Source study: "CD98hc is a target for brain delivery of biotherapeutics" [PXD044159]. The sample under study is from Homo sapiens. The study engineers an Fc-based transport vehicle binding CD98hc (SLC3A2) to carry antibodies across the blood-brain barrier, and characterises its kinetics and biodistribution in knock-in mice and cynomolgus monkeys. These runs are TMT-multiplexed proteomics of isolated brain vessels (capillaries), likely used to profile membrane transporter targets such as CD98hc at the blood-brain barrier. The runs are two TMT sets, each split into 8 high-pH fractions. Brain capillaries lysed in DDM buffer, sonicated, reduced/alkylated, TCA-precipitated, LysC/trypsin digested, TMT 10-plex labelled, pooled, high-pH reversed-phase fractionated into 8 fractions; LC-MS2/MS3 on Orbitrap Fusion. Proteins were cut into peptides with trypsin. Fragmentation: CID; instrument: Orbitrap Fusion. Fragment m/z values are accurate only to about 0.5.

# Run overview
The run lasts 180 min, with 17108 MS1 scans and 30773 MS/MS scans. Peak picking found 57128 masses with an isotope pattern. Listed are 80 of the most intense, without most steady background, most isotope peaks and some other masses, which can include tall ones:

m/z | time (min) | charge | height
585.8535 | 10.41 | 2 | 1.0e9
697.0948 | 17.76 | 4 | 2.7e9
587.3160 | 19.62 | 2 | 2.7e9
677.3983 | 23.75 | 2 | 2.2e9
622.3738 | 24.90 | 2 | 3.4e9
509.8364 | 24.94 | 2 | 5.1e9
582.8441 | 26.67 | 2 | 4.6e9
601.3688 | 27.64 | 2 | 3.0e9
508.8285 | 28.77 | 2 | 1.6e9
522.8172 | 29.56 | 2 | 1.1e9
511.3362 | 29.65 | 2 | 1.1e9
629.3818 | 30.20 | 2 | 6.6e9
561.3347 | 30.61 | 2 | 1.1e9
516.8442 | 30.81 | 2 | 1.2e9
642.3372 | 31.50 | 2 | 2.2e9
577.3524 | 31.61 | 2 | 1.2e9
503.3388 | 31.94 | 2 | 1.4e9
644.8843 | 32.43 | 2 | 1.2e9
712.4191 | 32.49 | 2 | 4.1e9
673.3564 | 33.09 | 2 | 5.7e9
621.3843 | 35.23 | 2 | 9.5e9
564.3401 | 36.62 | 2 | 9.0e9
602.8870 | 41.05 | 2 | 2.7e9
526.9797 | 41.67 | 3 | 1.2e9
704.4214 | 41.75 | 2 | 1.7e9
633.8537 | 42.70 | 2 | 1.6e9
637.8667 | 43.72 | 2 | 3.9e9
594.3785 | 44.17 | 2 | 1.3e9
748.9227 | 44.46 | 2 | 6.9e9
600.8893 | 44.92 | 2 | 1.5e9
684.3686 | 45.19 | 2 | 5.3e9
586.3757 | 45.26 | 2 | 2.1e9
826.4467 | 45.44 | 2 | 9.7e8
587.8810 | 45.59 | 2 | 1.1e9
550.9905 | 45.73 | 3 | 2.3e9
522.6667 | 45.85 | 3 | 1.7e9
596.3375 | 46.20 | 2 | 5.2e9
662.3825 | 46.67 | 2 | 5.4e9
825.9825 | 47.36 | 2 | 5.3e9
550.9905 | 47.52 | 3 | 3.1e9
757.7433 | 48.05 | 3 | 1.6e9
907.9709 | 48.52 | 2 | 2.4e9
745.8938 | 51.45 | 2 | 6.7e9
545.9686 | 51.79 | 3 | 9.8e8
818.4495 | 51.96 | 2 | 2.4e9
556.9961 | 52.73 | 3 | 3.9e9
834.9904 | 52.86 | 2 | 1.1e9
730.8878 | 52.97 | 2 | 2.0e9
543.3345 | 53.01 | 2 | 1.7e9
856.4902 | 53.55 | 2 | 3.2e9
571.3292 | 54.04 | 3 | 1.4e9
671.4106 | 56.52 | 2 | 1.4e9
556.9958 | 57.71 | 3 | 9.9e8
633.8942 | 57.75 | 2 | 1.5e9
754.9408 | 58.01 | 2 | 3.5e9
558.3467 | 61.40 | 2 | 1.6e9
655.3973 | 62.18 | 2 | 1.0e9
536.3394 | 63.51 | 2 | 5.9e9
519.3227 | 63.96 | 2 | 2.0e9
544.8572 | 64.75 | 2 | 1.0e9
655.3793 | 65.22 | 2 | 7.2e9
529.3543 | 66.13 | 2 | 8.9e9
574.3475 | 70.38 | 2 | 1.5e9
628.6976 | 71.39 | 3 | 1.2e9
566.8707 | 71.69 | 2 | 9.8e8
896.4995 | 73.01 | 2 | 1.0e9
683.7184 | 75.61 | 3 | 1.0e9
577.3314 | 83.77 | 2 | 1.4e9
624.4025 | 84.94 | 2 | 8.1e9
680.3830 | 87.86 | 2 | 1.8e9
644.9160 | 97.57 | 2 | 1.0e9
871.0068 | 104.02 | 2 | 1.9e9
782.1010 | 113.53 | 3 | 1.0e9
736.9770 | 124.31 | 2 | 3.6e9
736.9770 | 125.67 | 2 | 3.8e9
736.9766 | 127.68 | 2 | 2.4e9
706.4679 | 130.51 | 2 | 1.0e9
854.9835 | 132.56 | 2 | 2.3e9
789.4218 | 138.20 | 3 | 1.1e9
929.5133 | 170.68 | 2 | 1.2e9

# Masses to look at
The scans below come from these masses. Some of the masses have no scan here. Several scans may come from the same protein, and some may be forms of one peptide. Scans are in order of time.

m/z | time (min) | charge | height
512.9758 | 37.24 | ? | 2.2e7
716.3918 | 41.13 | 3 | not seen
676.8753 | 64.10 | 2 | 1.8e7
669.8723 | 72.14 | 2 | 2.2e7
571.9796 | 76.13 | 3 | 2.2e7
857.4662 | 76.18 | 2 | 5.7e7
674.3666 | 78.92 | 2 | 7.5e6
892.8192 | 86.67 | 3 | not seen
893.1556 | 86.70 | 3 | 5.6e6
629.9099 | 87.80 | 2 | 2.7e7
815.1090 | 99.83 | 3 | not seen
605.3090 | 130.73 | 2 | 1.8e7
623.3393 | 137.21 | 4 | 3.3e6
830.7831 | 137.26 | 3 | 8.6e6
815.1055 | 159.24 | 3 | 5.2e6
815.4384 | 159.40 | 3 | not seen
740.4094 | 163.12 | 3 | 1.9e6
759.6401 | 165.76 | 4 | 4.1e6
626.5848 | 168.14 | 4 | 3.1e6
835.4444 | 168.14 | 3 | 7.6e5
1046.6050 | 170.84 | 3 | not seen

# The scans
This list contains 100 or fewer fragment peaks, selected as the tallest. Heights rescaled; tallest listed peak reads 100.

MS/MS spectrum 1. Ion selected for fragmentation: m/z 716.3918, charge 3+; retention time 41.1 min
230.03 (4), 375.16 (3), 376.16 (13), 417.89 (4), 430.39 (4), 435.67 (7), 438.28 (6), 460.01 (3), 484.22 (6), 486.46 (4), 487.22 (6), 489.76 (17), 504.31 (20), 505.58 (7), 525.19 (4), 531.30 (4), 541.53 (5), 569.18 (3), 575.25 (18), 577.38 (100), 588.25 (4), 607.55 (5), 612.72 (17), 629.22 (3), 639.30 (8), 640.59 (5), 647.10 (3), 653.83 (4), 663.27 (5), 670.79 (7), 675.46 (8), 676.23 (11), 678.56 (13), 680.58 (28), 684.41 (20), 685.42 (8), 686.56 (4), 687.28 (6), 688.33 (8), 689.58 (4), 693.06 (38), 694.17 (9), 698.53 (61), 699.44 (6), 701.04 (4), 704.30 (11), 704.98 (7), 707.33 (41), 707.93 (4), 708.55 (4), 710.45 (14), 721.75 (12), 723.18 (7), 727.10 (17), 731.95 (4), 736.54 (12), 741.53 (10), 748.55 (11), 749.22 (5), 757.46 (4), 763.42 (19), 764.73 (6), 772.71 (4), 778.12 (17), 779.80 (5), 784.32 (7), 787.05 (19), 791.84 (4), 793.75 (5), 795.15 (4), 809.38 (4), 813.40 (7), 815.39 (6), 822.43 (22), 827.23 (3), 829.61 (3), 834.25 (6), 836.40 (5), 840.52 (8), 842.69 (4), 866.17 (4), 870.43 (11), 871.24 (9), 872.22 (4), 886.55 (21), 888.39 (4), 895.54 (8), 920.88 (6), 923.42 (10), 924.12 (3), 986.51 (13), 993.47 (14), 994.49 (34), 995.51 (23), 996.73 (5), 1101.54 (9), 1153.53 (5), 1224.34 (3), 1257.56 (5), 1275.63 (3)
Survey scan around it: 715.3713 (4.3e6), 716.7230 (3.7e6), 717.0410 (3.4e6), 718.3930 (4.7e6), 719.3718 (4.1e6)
Proposed peptide: (+229.16)-RVGLSGAPADAC(+57.02)STAQK(+229.16) (very high, 99%)
Source protein: N-acylneuraminate cytidylyltransferase (CMAS, Q8NFW8)
Assigned peaks:
y1	376.16
b8++	484.22
y2	504.31
y3	575.25
b10++	577.38
b11++	612.72
y10++	639.30
b12++	693.06
prec-H2O+++	710.45
b13++	736.54
y5	763.42
b14-H2O++	778.12
b14++	787.05
b15++	822.43
b7	870.43
b16++	886.55
y6	923.42
y7	994.49
y7 iso1	995.51
b10	1153.53

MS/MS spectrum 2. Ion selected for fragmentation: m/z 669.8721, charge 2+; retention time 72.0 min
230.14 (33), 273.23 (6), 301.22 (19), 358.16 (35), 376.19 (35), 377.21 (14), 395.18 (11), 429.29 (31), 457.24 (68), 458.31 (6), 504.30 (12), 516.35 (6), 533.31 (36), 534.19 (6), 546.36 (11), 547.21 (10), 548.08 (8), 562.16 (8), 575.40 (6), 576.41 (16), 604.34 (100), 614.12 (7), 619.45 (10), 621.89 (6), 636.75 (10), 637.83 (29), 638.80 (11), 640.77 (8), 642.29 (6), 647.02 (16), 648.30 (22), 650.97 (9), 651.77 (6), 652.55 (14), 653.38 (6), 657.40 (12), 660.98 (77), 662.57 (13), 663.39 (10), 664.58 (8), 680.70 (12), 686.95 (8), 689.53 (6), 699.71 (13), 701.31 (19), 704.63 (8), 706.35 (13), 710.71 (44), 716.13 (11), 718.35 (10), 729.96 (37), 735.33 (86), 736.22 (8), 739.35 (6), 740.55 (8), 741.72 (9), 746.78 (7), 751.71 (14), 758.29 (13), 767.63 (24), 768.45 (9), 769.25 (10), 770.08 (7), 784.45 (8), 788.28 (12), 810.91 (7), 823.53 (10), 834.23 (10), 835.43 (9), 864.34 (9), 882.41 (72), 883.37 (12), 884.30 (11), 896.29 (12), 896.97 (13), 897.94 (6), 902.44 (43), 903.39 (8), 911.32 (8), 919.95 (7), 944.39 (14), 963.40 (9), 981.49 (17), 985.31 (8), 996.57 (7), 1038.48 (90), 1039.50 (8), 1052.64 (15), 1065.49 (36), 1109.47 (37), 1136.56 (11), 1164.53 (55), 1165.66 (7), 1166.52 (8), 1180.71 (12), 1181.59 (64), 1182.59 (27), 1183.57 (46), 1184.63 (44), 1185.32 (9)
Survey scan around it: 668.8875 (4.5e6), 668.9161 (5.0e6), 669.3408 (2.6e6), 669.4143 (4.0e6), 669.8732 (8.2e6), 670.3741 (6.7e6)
Proposed peptide: (+229.16)-AGVFPSNYVR (very high, 99%)
Source protein: Intersectin-1 (ITSN1, Q15811)
Assigned peaks:
a1	273.23
b1	301.22
b2	358.16
a3	429.29
b3	457.24
b3 iso1	458.31
y4-H2O	533.31
a4	576.41
b4	604.34
prec-H2O++	660.98
b5	701.31
y6	735.33
y6 iso1	736.22
b6	788.28
y7-H2O	864.34
y7	882.41
y7 iso1	883.37
b7	902.44
b7 iso1	903.39
y8-H2O	963.40
y8	981.49
y9	1038.48
y9 iso1	1039.50
b8	1065.49
a9	1136.56
b9	1164.53
b9 iso1	1165.66

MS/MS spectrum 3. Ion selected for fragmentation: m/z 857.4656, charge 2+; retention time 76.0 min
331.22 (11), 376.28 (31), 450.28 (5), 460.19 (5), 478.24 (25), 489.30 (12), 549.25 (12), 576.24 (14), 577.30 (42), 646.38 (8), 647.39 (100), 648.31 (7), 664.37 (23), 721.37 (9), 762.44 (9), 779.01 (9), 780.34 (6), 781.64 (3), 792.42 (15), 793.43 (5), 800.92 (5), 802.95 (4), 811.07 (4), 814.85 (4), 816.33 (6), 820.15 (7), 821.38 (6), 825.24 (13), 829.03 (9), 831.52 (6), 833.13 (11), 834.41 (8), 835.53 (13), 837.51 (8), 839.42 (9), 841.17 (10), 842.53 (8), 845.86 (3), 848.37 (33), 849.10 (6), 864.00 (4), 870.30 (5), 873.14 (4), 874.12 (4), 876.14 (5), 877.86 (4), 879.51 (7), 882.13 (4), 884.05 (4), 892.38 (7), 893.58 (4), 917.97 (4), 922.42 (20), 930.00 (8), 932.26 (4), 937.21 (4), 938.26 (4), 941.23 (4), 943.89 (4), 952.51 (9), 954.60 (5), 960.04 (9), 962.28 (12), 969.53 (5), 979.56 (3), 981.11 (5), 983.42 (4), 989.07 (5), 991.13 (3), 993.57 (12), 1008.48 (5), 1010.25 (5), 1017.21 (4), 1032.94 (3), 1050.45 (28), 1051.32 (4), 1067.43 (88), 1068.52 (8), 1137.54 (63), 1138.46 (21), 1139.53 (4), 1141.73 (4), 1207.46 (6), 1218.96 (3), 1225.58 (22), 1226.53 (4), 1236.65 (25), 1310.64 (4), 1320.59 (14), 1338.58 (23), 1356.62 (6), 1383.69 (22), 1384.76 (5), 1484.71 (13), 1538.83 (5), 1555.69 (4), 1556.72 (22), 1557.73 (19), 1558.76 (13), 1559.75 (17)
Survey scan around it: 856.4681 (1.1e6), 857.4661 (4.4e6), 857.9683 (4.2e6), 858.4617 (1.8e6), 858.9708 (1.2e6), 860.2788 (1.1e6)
Proposed peptide: (+229.16)-TFVSGAC(+57.02)DASIK(+229.16) (very high, 99%)
Source protein: Guanine nucleotide-binding protein G(I)/G(S)/G(T) subunit beta-2 (GNB2, P62879)
Assigned peaks:
b1	331.22
y1	376.28
a2	450.28
b2-H2O	460.19
b2	478.24
y2	489.30
a3	549.25
y3	576.24
b3	577.30
b4-H2O	646.38
y4	647.39
y4 iso1	648.31
b4	664.37
b5	721.37
y5	762.44
b6	792.42
b6 iso1	793.43
prec-H2O++	848.37
y6	922.42
b7	952.51
y7	993.57
y8	1050.45
y8 iso1	1051.32
b8	1067.43
b8 iso1	1068.52
y9	1137.54
b10-H2O	1207.46
b10	1225.58
b10 iso1	1226.53
y10	1236.65
a11	1310.64
b11-H2O	1320.59
b11	1338.58
y11	1383.69
y11 iso1	1384.76

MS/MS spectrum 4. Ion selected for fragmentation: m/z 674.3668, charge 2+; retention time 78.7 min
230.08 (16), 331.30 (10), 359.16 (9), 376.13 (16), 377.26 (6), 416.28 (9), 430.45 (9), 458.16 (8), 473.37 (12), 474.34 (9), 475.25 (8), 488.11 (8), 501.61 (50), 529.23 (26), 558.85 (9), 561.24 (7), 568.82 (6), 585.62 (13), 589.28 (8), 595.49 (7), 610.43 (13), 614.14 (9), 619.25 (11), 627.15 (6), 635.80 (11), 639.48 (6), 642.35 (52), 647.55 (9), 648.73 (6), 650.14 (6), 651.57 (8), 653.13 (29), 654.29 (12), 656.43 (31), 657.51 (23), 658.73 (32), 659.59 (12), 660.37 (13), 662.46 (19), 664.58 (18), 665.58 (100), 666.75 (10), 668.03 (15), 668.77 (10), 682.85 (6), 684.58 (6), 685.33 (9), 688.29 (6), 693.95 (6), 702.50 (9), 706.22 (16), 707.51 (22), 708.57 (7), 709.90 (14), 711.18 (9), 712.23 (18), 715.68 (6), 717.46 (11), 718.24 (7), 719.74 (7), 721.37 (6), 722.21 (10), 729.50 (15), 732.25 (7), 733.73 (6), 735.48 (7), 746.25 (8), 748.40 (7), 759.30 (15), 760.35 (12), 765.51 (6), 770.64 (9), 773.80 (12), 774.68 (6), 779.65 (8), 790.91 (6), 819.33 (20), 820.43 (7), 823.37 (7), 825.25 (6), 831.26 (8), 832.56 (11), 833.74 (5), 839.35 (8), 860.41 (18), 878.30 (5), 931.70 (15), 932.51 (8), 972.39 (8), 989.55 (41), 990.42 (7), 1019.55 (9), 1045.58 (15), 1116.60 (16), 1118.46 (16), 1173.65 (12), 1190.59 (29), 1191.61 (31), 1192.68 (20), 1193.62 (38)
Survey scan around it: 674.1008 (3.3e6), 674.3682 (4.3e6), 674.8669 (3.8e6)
Proposed peptide: (+229.16)-EGLLSMANAGR (very high, 99%)
Source protein: Peptidyl-prolyl cis-trans isomerase D (PPID, Q08752)
Assigned peaks:
b1	359.16
b2	416.28
y5	488.11
b3	529.23
y6	619.25
b4	642.35
prec-H2O++	665.58
y7-H2O	688.29
y7	706.22
b5	729.50
y8	819.33
y8 iso1	820.43
b6	860.41
y10-NH3	972.39
y10	989.55
y10 iso1	990.42
b8	1045.58
b9	1116.60
b10	1173.65

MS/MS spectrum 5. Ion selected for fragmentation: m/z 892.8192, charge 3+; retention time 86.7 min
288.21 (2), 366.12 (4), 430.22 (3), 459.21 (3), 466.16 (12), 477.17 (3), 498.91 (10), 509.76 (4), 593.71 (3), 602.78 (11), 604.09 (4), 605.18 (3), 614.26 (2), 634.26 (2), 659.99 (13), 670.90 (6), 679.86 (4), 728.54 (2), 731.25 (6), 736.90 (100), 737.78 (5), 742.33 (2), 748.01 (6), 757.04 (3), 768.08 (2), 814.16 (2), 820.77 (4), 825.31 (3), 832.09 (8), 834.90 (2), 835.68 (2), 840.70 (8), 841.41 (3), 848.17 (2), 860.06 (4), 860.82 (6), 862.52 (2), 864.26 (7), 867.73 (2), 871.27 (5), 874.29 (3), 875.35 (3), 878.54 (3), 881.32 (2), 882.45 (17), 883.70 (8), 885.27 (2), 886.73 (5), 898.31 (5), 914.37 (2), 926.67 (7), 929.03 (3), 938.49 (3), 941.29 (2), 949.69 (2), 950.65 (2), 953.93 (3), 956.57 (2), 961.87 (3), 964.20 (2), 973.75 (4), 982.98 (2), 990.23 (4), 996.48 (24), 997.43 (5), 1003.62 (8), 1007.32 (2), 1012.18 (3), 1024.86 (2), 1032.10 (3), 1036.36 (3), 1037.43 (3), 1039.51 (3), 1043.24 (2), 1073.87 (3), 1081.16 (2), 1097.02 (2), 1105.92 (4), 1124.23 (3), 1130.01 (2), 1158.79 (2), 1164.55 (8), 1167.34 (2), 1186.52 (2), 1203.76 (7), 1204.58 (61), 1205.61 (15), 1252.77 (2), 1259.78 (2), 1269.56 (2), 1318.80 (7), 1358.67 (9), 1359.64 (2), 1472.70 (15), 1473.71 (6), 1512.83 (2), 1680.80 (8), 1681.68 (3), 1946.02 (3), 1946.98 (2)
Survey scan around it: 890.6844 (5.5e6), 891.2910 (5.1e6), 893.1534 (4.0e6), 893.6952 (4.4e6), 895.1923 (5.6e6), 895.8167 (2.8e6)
Proposed peptide: (+229.16)-ISPSGPGGPGPAPGPGPAPPAPPAPPPR (very high, 99%)
Source protein: SH3 and multiple ankyrin repeat domains protein 3 (SHANK3, Q9BYB0)
Assigned peaks:
y7++	366.12
b2	430.22
y4	466.16
y10++	498.91
b12++	602.78
b4	614.26
y6	634.26
y14++	659.99
b14-H2O++	670.90
y7	731.25
y16++	736.90
b16++	757.04
y18++	820.77
b7	825.31
b18-H2O++	832.09
b8	882.45
b20-H2O++	929.03
y10	996.48
y10 iso1	997.43
y23++	1003.62
y24++	1032.10
b10	1036.36
b24++	1105.92
y26++	1124.23
y12	1164.55
b12-H2O	1186.52
b12	1204.58
b12 iso1	1205.61
b14	1358.67
b14 iso1	1359.64
y16	1472.70
y16 iso1	1473.71
b16	1512.83
b18	1680.80
b18 iso1	1681.68
b21	1946.02
b21 iso1	1946.98

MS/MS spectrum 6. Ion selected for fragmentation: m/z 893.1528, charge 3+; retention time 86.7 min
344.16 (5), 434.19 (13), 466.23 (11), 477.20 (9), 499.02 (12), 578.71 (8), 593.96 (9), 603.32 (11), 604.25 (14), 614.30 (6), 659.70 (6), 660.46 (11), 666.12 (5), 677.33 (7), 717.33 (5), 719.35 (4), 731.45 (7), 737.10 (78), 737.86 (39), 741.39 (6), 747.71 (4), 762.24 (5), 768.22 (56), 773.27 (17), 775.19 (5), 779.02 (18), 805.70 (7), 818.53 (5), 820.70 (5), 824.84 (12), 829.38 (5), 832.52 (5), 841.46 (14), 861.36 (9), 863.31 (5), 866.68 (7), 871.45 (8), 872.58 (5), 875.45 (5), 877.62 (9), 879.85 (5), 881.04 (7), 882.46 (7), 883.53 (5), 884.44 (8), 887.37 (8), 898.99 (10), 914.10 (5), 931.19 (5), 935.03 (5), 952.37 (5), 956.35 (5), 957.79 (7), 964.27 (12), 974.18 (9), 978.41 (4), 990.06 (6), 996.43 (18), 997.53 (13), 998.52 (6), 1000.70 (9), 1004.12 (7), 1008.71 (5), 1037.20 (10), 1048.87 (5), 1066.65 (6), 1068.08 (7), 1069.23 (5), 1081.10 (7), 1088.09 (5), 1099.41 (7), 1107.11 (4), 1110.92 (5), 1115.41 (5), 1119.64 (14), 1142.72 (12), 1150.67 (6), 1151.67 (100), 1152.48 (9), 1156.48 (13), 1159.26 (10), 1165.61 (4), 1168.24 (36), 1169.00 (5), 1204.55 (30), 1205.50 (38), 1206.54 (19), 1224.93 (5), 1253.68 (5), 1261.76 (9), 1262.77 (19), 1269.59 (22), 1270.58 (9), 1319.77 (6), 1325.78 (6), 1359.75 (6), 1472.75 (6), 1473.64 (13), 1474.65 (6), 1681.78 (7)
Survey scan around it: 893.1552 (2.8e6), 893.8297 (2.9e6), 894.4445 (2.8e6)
Proposed peptide: (+229.16)-ISPSGPGGPGPAPGPGPAPPAPPAPPPR isolated at M+1 (low, 45%)
Source protein: SH3 and multiple ankyrin repeat domains protein 3 (SHANK3, Q9BYB0), if the peptide is right
Assigned peaks:
y4	466.23
y10++ or a3	499.02
b4	614.30
y14++	659.70
y7	731.45
y16++	737.10
b6	768.22
y10-H2O	978.41
y10	996.43
y10 iso1	997.53
b12	1204.55
y16	1472.75

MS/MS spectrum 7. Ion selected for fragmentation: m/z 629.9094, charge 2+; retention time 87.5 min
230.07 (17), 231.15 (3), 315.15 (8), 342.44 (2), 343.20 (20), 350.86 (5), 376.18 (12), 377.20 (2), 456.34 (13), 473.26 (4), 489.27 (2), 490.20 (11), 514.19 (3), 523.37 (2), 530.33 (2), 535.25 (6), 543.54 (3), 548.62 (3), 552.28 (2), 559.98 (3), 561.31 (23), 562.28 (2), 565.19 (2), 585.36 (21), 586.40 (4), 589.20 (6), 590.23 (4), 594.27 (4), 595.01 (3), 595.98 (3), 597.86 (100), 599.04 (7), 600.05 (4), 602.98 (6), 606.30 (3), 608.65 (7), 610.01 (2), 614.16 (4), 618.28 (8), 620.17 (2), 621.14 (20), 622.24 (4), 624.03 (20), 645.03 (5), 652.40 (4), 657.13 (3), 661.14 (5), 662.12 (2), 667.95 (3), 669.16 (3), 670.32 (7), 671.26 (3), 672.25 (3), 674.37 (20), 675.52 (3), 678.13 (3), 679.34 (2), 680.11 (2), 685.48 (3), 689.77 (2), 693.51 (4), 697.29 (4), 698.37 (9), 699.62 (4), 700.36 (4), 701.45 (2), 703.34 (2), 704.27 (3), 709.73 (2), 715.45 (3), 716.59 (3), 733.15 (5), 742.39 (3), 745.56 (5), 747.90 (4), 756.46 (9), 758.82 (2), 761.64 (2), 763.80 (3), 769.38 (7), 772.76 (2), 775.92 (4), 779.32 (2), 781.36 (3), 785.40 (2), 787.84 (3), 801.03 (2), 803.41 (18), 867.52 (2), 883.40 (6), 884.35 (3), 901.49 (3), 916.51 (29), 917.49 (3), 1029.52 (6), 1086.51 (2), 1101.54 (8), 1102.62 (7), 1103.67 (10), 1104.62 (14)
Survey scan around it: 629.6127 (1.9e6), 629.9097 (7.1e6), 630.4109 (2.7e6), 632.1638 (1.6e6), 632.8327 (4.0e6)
Proposed peptide: (+229.16)-IIEIANK(+229.16) (very high, 99%)
Source protein: Myeloid cell nuclear differentiation antigen (MNDA, P41218)
Assigned peaks:
a1	315.15
b1	343.20
y1	376.18
y1 iso1	377.20
b2	456.34
y2-NH3	473.26
y2	490.20
y3	561.31
y3 iso1	562.28
b3	585.36
b3 iso1	586.40
prec-H2O++	621.14
y4	674.37
y4 iso1	675.52
b4	698.37
b5	769.38
y5-H2O	785.40
y5	803.41
b6	883.40
b6 iso1	884.35
y6	916.51
y6 iso1	917.49

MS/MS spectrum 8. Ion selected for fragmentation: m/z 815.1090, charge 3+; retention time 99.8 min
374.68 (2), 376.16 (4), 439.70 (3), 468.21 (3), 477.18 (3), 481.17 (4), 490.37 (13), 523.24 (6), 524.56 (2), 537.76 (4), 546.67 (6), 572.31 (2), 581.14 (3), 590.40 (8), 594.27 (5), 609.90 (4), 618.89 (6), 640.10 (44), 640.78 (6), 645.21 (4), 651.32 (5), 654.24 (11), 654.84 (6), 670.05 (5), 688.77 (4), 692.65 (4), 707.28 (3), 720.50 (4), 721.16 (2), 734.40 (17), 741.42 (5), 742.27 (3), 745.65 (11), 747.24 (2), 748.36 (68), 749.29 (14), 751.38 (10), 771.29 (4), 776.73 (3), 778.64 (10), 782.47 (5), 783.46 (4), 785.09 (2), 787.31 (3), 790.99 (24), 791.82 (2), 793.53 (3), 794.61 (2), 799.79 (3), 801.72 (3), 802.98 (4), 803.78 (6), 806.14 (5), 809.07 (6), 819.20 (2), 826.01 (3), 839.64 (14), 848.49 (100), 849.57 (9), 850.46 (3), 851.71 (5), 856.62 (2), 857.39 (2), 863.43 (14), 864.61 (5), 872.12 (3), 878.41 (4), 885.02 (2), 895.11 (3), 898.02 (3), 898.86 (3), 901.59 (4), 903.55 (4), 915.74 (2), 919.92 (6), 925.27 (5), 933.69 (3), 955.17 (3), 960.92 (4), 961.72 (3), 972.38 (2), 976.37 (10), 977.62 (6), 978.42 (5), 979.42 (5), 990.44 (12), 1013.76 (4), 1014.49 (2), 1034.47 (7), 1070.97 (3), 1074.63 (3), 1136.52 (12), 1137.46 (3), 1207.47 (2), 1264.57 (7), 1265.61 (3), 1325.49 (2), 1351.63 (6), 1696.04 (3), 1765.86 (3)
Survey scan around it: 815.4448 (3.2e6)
Proposed peptide: (+229.16)-AAQIGAHTLSGAC(+57.02)LDPGAFK(+229.16) (very high, 99%)
Source protein: Electron transfer flavoprotein-ubiquinone oxidoreductase, mitochondrial (ETFDH, Q16134)
Assigned peaks:
y1	376.16
b7++	439.70
b8++	490.37
y2	523.24
b10++	590.40
y3	594.27
b11++	618.89
y4	651.32
b12++	654.24
b13++	734.40
b6	741.42
b6 iso1	742.27
y5	748.36
y5 iso1	749.29
b14++	790.99
b15-H2O++	839.64
b15++	848.49
y6	863.43
y6 iso1	864.61
b7	878.41
b18++	960.92
y7	976.37
b19++	1034.47
y8	1136.52
y8 iso1	1137.46
y9	1207.47
y10	1264.57
y10 iso1	1265.61
y11	1351.63

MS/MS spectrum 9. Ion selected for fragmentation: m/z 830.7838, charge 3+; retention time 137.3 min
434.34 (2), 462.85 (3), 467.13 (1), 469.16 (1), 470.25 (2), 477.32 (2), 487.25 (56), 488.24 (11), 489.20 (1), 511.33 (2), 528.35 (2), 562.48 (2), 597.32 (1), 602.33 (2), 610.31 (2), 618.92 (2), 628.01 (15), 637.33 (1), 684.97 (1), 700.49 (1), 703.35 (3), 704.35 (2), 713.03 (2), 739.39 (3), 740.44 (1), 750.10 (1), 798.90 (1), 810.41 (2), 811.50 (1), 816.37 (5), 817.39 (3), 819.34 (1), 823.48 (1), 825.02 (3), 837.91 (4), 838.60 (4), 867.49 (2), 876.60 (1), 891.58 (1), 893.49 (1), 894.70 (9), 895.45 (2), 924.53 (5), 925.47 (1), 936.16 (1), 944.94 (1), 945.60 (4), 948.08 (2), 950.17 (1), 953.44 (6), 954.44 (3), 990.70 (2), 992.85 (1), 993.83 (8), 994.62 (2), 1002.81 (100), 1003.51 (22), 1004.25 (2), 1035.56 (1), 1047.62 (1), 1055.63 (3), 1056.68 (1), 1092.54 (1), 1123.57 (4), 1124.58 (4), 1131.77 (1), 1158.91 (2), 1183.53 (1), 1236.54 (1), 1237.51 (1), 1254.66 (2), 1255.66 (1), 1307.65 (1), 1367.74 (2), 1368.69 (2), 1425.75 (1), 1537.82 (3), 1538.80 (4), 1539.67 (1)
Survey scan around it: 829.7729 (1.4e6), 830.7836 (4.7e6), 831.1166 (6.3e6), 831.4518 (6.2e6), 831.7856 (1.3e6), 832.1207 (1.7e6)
Proposed peptide: (+229.16)-PAIVEAGGMQALGLHLTDPSQR (very high, 99%)
Source protein: Catenin beta-1 (CTNNB1, P35222)
Assigned peaks:
y4	487.25
y4 iso1	488.24
b11++	628.01
y6	703.35
y6 iso1	704.35
b5	739.39
b5 iso1	740.44
b6	810.41
b6 iso1	811.50
y7	816.37
y7 iso1	817.39
b15++	837.91
b7	867.49
b16++	894.70
b8	924.53
b8 iso1	925.47
y8	953.44
y8 iso1	954.44
b18++	1002.81
b9	1055.63
b9 iso1	1056.68
y10	1123.57
b11	1254.66
b11 iso1	1255.66
b12	1367.74
b12 iso1	1368.69
b14	1537.82

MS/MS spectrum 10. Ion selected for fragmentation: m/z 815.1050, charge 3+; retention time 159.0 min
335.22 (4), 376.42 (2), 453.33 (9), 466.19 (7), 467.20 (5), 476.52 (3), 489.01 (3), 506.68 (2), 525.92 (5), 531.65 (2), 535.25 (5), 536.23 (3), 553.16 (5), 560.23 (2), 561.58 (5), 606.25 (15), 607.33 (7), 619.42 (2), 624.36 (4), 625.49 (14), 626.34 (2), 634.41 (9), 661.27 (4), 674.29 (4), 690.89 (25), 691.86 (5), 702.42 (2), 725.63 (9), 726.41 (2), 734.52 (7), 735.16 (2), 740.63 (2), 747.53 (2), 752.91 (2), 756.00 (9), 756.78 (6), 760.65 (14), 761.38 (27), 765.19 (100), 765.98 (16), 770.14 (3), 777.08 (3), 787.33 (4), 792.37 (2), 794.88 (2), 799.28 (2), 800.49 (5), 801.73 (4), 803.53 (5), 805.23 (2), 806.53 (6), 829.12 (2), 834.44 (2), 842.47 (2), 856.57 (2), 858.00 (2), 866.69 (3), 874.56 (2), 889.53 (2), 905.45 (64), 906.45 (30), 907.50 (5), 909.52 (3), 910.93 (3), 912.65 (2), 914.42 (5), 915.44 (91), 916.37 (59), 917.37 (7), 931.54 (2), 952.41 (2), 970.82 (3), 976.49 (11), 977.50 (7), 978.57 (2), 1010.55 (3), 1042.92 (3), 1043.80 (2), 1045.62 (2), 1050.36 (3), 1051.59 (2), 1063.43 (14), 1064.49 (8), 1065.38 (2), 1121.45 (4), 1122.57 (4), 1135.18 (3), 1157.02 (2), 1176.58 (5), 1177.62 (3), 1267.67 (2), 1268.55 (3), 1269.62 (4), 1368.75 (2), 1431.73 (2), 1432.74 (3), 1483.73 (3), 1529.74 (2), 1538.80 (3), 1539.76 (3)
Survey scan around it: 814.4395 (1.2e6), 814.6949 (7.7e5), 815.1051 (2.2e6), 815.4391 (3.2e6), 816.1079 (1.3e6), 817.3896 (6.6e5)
Proposed peptide: (+229.16)-SIEDLQPPSALSAPFTNSLAR (very high, 99%)
Source protein: Formin-like protein 3 (FMNL3, Q8IVF7)
Assigned peaks:
y8++	453.33
y5	560.23
y12++	624.36
b10-H2O++	625.49
b10++	634.41
y6	661.27
b4	674.29
b11++	690.89
b12-H2O++	725.63
b12++	734.52
y15-H2O++	756.00
b13-H2O++ or b13-NH3++	761.38
y15++	765.19
b5	787.33
y16++	829.12
y8	905.45
y8 iso1	906.45
b6	915.44
b6 iso1	916.37
y9	976.49
y9 iso1	977.50
y10	1063.43
y10 iso1	1064.49
b20++	1135.18
y11	1176.58
y11 iso1	1177.62
b10	1267.67
y14	1431.73
b13	1538.80
b13 iso1	1539.76

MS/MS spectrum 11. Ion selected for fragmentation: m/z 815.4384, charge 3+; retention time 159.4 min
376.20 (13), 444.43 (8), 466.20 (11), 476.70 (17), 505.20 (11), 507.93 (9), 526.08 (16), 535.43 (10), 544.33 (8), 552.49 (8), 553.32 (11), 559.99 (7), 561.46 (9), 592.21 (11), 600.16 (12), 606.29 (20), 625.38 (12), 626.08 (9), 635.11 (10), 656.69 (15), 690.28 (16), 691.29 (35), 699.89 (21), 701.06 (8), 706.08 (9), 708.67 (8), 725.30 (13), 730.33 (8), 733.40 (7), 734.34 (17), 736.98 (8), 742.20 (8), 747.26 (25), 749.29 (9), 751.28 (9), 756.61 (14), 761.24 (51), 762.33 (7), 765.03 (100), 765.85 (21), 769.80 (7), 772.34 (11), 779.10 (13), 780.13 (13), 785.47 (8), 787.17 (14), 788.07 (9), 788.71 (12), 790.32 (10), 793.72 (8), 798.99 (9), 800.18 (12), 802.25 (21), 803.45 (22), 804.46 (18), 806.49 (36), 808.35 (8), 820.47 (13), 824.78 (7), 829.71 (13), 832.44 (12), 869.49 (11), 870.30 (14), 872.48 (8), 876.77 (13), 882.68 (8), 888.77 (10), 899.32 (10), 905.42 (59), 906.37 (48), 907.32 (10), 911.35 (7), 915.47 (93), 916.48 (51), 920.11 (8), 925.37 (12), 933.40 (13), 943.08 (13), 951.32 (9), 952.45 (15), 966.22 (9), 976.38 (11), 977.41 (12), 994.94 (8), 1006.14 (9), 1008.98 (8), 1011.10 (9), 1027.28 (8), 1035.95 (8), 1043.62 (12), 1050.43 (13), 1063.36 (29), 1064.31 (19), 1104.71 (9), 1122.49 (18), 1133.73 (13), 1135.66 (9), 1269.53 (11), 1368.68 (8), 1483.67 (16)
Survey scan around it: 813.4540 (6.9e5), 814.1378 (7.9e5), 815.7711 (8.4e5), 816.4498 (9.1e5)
Proposed peptide: (+229.16)-SIEDLQPPSALSAPFTNSLAR isolated at M+1 (moderate, 65%) / (+229.16)-SIEDLQ(+0.98)PPSALSAPFTNSLAR (very low, 10%)
Source protein: Formin-like protein 3 (FMNL3, Q8IVF7), if the peptide is right
Assigned peaks for the leading candidate:
b11++	691.29
b12++	734.34
b13-H2O++	761.24
y15++	765.03
b13++	769.80
y7	808.35
y8	905.42
b6	915.47
b6 iso1	916.48
y9	976.38
y10	1063.36

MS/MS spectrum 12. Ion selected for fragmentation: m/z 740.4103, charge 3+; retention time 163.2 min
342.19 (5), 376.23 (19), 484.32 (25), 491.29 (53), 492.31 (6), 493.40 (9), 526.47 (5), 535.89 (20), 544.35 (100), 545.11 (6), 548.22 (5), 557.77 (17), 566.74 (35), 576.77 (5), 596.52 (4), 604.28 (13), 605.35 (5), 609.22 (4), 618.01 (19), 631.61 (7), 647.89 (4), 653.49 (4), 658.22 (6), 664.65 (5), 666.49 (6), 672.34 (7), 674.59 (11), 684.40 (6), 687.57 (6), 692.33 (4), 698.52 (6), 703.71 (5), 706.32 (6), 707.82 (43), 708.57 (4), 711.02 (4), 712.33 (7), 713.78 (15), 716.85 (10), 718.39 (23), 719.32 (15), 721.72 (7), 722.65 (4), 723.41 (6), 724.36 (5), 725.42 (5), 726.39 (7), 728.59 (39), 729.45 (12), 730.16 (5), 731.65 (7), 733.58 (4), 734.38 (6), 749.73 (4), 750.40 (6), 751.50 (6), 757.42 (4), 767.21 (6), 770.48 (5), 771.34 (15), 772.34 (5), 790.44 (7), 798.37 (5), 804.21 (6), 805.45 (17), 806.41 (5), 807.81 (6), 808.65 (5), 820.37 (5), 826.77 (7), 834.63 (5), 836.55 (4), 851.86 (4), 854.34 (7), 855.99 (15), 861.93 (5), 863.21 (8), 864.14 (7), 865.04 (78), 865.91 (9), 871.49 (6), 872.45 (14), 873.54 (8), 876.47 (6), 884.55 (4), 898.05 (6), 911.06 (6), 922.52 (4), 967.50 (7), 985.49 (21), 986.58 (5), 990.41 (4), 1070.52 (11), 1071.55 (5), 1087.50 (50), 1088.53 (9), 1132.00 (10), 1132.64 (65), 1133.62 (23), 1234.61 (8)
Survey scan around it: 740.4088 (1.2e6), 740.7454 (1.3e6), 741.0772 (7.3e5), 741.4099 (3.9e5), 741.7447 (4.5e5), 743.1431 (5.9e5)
Proposed peptide: (+229.16)-LEWLTLM(+15.99)PNASNLDK(+229.16) (very high, 99%)
Source protein: Extended synaptotagmin-2 (ESYT2, A0FGR8)
Assigned peaks:
y1	376.23
y2	491.29
y2 iso1	492.31
b6++	493.40
y8++	544.35
b7-H2O++	557.77
b7++	566.74
y3	604.28
y3 iso1	605.35
y9++	618.01
y10++	674.59
b10++	707.82
y4	718.39
b4	771.34
y5	805.45
y5 iso1	806.41
b13-H2O++	855.99
b13++	865.04
b5	872.45
b5 iso1	873.54
y6	876.47
b6-H2O	967.50
b6	985.49
b6 iso1	986.58
y7	990.41
y8-NH3	1070.52
y8-NH3 iso1	1071.55
y8	1087.50
y8 iso1	1088.53
b7	1132.64
b7 iso1	1133.62
y9	1234.61

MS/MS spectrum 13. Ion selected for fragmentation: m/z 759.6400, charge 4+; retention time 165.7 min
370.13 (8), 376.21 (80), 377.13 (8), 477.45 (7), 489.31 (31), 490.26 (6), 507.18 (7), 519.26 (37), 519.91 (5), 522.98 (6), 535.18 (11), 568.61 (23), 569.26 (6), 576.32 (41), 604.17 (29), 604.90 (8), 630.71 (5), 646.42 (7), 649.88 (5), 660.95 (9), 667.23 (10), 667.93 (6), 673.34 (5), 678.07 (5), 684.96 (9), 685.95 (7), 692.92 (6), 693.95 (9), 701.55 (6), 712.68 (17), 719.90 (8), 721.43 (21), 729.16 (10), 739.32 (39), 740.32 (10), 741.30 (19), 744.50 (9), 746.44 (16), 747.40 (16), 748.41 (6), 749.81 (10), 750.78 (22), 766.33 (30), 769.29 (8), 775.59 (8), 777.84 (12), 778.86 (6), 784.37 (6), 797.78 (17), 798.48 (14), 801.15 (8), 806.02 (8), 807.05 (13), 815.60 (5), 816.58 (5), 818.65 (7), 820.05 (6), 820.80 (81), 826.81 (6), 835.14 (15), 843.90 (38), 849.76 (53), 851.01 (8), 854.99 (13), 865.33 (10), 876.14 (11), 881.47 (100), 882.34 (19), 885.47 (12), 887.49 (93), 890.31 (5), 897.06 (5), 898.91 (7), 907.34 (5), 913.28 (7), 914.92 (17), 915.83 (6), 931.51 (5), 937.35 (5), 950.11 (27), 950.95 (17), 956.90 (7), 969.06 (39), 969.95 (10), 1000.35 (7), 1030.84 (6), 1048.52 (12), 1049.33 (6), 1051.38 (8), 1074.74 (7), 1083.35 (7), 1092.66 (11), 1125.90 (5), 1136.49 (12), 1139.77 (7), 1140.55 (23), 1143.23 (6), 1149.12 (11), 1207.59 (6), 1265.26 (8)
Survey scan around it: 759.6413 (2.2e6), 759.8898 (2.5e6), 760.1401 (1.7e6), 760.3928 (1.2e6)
Proposed peptide: (+229.16)-AYAPSGNFVAC(+57.02)GGLDNIC(+57.02)SIYSLK(+229.16) (very high, 99%)
Source protein: Guanine nucleotide-binding protein G(I)/G(S)/G(T) subunit beta-2 (GNB2, P62879)
Assigned peaks:
y1	376.21
y1 iso1	377.13
y2	489.31
y2 iso1	490.26
a3	507.18
b3	535.18
y3	576.32
y4-H2O or y10++	721.43
y4	739.32
y4 iso1	740.32
b13++	741.30
y11++	777.84
y13++	835.14
b7	890.31
y14++	914.92
b17++	969.06
b19++	1092.66
b9	1136.49
b20++	1149.12
b10	1207.59

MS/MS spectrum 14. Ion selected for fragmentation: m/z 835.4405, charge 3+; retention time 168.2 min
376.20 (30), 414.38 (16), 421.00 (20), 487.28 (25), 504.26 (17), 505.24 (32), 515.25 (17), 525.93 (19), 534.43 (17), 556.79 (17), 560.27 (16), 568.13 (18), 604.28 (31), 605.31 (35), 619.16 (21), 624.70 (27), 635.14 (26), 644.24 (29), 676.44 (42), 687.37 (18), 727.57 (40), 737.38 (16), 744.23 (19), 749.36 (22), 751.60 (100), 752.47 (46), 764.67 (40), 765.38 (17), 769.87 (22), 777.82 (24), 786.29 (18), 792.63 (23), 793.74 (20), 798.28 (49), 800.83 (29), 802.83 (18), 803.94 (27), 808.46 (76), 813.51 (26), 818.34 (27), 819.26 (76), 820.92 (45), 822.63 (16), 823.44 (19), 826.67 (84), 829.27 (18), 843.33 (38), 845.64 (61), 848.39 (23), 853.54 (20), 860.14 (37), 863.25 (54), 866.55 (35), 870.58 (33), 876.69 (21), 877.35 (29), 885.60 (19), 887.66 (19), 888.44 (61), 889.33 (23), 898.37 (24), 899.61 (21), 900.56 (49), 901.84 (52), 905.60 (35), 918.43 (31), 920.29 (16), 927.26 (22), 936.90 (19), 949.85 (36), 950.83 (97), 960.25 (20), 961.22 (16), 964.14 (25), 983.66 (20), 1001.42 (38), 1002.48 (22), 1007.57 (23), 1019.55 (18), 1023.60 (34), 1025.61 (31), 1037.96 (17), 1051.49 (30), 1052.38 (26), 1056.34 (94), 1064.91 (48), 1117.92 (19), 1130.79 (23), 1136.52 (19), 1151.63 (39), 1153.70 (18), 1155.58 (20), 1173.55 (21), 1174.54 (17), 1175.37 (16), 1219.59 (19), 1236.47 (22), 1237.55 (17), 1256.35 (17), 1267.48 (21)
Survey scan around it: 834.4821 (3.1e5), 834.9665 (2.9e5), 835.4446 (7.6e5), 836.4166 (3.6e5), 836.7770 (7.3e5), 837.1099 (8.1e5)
Proposed peptide: (+229.16)-YPDLAN(+0.98)FWHELHFVEK(+229.16) (moderate, 65%) / (+229.16)-YPDLANFWHELHFVEK(+229.16) isolated at M+1 (very low, 10%)
Source protein: Formin-like protein 3 (FMNL3, Q8IVF7), if the peptide is right
Assigned peaks for the leading candidate:
y1	376.20
y2-H2O	487.28
y2	505.24
y3	604.28
b3	605.31
b8++	619.16
y9++	727.57
y4	751.60
y10++	800.83
b12++	877.35
y5	888.44
y5 iso1	889.33
b13++ or y13++	950.83
y6	1001.42
y6 iso1	1002.48
b7	1051.49
b15++	1064.91

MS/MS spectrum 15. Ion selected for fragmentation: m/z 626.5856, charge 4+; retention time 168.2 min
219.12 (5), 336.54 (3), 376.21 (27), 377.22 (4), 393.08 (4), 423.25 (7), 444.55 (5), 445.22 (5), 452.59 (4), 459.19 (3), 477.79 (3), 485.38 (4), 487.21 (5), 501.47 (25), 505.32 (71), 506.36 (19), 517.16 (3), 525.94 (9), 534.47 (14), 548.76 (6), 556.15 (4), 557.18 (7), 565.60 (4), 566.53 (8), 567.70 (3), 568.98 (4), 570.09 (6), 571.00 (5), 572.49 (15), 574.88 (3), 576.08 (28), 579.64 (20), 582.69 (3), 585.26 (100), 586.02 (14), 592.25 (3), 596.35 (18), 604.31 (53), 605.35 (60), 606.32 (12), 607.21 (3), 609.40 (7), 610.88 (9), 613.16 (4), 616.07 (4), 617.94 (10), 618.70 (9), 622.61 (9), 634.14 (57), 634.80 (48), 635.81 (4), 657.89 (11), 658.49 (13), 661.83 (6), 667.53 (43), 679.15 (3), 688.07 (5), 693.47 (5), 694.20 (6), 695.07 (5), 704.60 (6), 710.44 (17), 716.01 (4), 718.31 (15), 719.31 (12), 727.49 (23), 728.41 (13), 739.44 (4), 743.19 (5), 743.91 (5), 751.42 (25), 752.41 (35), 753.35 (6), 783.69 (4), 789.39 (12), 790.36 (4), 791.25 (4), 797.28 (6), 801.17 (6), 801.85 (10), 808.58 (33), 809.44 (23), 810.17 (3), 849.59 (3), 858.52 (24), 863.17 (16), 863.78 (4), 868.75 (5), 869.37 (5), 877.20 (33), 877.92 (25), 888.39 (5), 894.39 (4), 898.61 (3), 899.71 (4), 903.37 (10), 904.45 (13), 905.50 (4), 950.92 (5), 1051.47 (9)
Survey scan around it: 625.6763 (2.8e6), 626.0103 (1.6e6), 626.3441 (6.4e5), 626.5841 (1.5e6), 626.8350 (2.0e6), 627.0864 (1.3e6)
Proposed peptide: (+229.16)-YPDLANFWHELHFVEK(+229.16) (very high, 99%)
Source protein: Formin-like protein 3 (FMNL3, Q8IVF7)
Assigned peaks:
y1	376.21
y1 iso1	377.22
y6++	501.47
y2	505.32
y2 iso1	506.36
y10+++	534.47
y11+++	572.49
b12+++	585.26
y3	604.31
b3	605.35
b3 iso1	606.32
y8++	634.80
b4	718.31
y9++	727.49
y4	751.42
b5	789.39
b5 iso1	790.36
b11++	808.58
b12++	877.20
y5	888.39
b6	903.37

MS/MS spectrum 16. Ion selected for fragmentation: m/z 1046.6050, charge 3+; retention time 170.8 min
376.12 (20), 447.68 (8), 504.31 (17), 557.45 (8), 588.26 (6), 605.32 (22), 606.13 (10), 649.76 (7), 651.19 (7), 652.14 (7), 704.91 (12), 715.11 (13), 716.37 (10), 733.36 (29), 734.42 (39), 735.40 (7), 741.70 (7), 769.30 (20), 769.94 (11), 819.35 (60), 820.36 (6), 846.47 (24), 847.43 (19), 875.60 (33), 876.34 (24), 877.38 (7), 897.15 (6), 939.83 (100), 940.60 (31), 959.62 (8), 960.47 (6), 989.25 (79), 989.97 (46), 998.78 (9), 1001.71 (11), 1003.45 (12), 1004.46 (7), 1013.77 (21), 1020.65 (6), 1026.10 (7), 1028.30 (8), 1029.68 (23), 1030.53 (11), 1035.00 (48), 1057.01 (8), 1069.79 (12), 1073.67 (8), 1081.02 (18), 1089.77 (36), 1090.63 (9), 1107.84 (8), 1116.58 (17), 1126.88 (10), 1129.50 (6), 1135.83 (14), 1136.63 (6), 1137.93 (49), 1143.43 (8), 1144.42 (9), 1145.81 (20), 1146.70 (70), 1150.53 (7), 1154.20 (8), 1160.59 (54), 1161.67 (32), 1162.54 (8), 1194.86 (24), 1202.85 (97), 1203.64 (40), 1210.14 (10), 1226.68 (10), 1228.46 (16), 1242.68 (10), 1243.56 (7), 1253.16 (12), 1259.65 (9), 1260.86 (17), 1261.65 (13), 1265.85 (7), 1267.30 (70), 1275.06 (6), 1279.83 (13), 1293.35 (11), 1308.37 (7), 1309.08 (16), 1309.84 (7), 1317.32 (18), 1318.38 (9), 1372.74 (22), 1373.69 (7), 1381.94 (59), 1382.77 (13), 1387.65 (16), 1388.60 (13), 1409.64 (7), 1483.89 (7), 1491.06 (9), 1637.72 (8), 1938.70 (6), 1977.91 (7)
Proposed peptide: (+229.16)-LTPRPTAAELEEVLQVNSLIQTQK(+229.16) isolated at M+1 (low, 55%) / (+229.16)-LTPRPTAAELEEVLQVNSLIQ(+0.98)TQK(+229.16) (very low, 20%) / (+229.16)-LTPRPTAAELEEVLQVN(+0.98)SLIQTQK(+229.16) (very low, 5%)
Source protein: Extended synaptotagmin-1 (ESYT1, Q9BSJ8), if the peptide is right
Assigned peaks for the leading candidate:
y1	376.12
y2	504.31
y3-NH3	588.26
y3	605.32
y3 iso1	606.13
b11++	704.91
y4-NH3	716.37
y4	733.36
b12++	769.30
b13++	819.35
y5	846.47
b14++	875.60
b15++	939.83
y6	959.62
y6 iso1	960.47
b16++	989.25
b8-NH3	1020.65
b18++	1089.77
y8	1160.59
y8 iso1	1161.67
b20++	1202.85
y9-NH3	1242.68
y9-NH3 iso1	1243.56
y9	1259.65
b10	1279.83
b22-H2O++	1308.37
b22++	1317.32
y10	1387.65
y10 iso1	1388.60
y11-NH3	1483.89

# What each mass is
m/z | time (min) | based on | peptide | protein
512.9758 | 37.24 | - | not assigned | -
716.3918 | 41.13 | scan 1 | (+229.16)-RVGLSGAPADAC(+57.02)STAQK(+229.16) | CMAS
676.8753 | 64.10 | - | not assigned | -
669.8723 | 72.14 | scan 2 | (+229.16)-AGVFPSNYVR | ITSN1
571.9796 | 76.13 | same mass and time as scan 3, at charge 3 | (+229.16)-TFVSGAC(+57.02)DASIK(+229.16) | GNB2
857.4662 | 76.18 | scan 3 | (+229.16)-TFVSGAC(+57.02)DASIK(+229.16) | GNB2
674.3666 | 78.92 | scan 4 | (+229.16)-EGLLSMANAGR | PPID
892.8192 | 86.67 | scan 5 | (+229.16)-ISPSGPGGPGPAPGPGPAPPAPPAPPPR | SHANK3
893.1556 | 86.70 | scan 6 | (+229.16)-ISPSGPGGPGPAPGPGPAPPAPPAPPPR isolated at M+1 (only a guess) | SHANK3, if the peptide is right
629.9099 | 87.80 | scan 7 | (+229.16)-IIEIANK(+229.16) | MNDA
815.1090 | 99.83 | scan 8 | (+229.16)-AAQIGAHTLSGAC(+57.02)LDPGAFK(+229.16) | ETFDH
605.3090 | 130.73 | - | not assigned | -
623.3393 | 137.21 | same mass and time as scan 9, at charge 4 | (+229.16)-PAIVEAGGMQALGLHLTDPSQR | CTNNB1
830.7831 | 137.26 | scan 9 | (+229.16)-PAIVEAGGMQALGLHLTDPSQR | CTNNB1
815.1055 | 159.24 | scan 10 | (+229.16)-SIEDLQPPSALSAPFTNSLAR | FMNL3
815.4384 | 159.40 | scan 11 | (+229.16)-SIEDLQPPSALSAPFTNSLAR isolated at M+1 (uncertain) | FMNL3, if the peptide is right
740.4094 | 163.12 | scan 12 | (+229.16)-LEWLTLM(+15.99)PNASNLDK(+229.16) | ESYT2
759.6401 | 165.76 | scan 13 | (+229.16)-AYAPSGNFVAC(+57.02)GGLDNIC(+57.02)SIYSLK(+229.16) | GNB2
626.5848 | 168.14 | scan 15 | (+229.16)-YPDLANFWHELHFVEK(+229.16) | FMNL3
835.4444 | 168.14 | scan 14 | (+229.16)-YPDLAN(+0.98)FWHELHFVEK(+229.16) (uncertain) | FMNL3, if the peptide is right
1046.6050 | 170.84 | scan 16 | (+229.16)-LTPRPTAAELEEVLQVNSLIQTQK(+229.16) isolated at M+1 (uncertain) | ESYT1, if the peptide is right

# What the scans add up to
- Scans 3 and 13: 2 peptides of Guanine nucleotide-binding protein G(I)/G(S)/G(T) subunit beta-2 (GNB2, P62879). These scans cover residues 104-127 and 198-209 of its 340 residues.
- Scans 10 and 15: 2 peptides of Formin-like protein 3 (FMNL3, Q8IVF7). These scans cover residues 174-194 and 820-835 of its 1028 residues. Scans 11 and 14 may belong here too.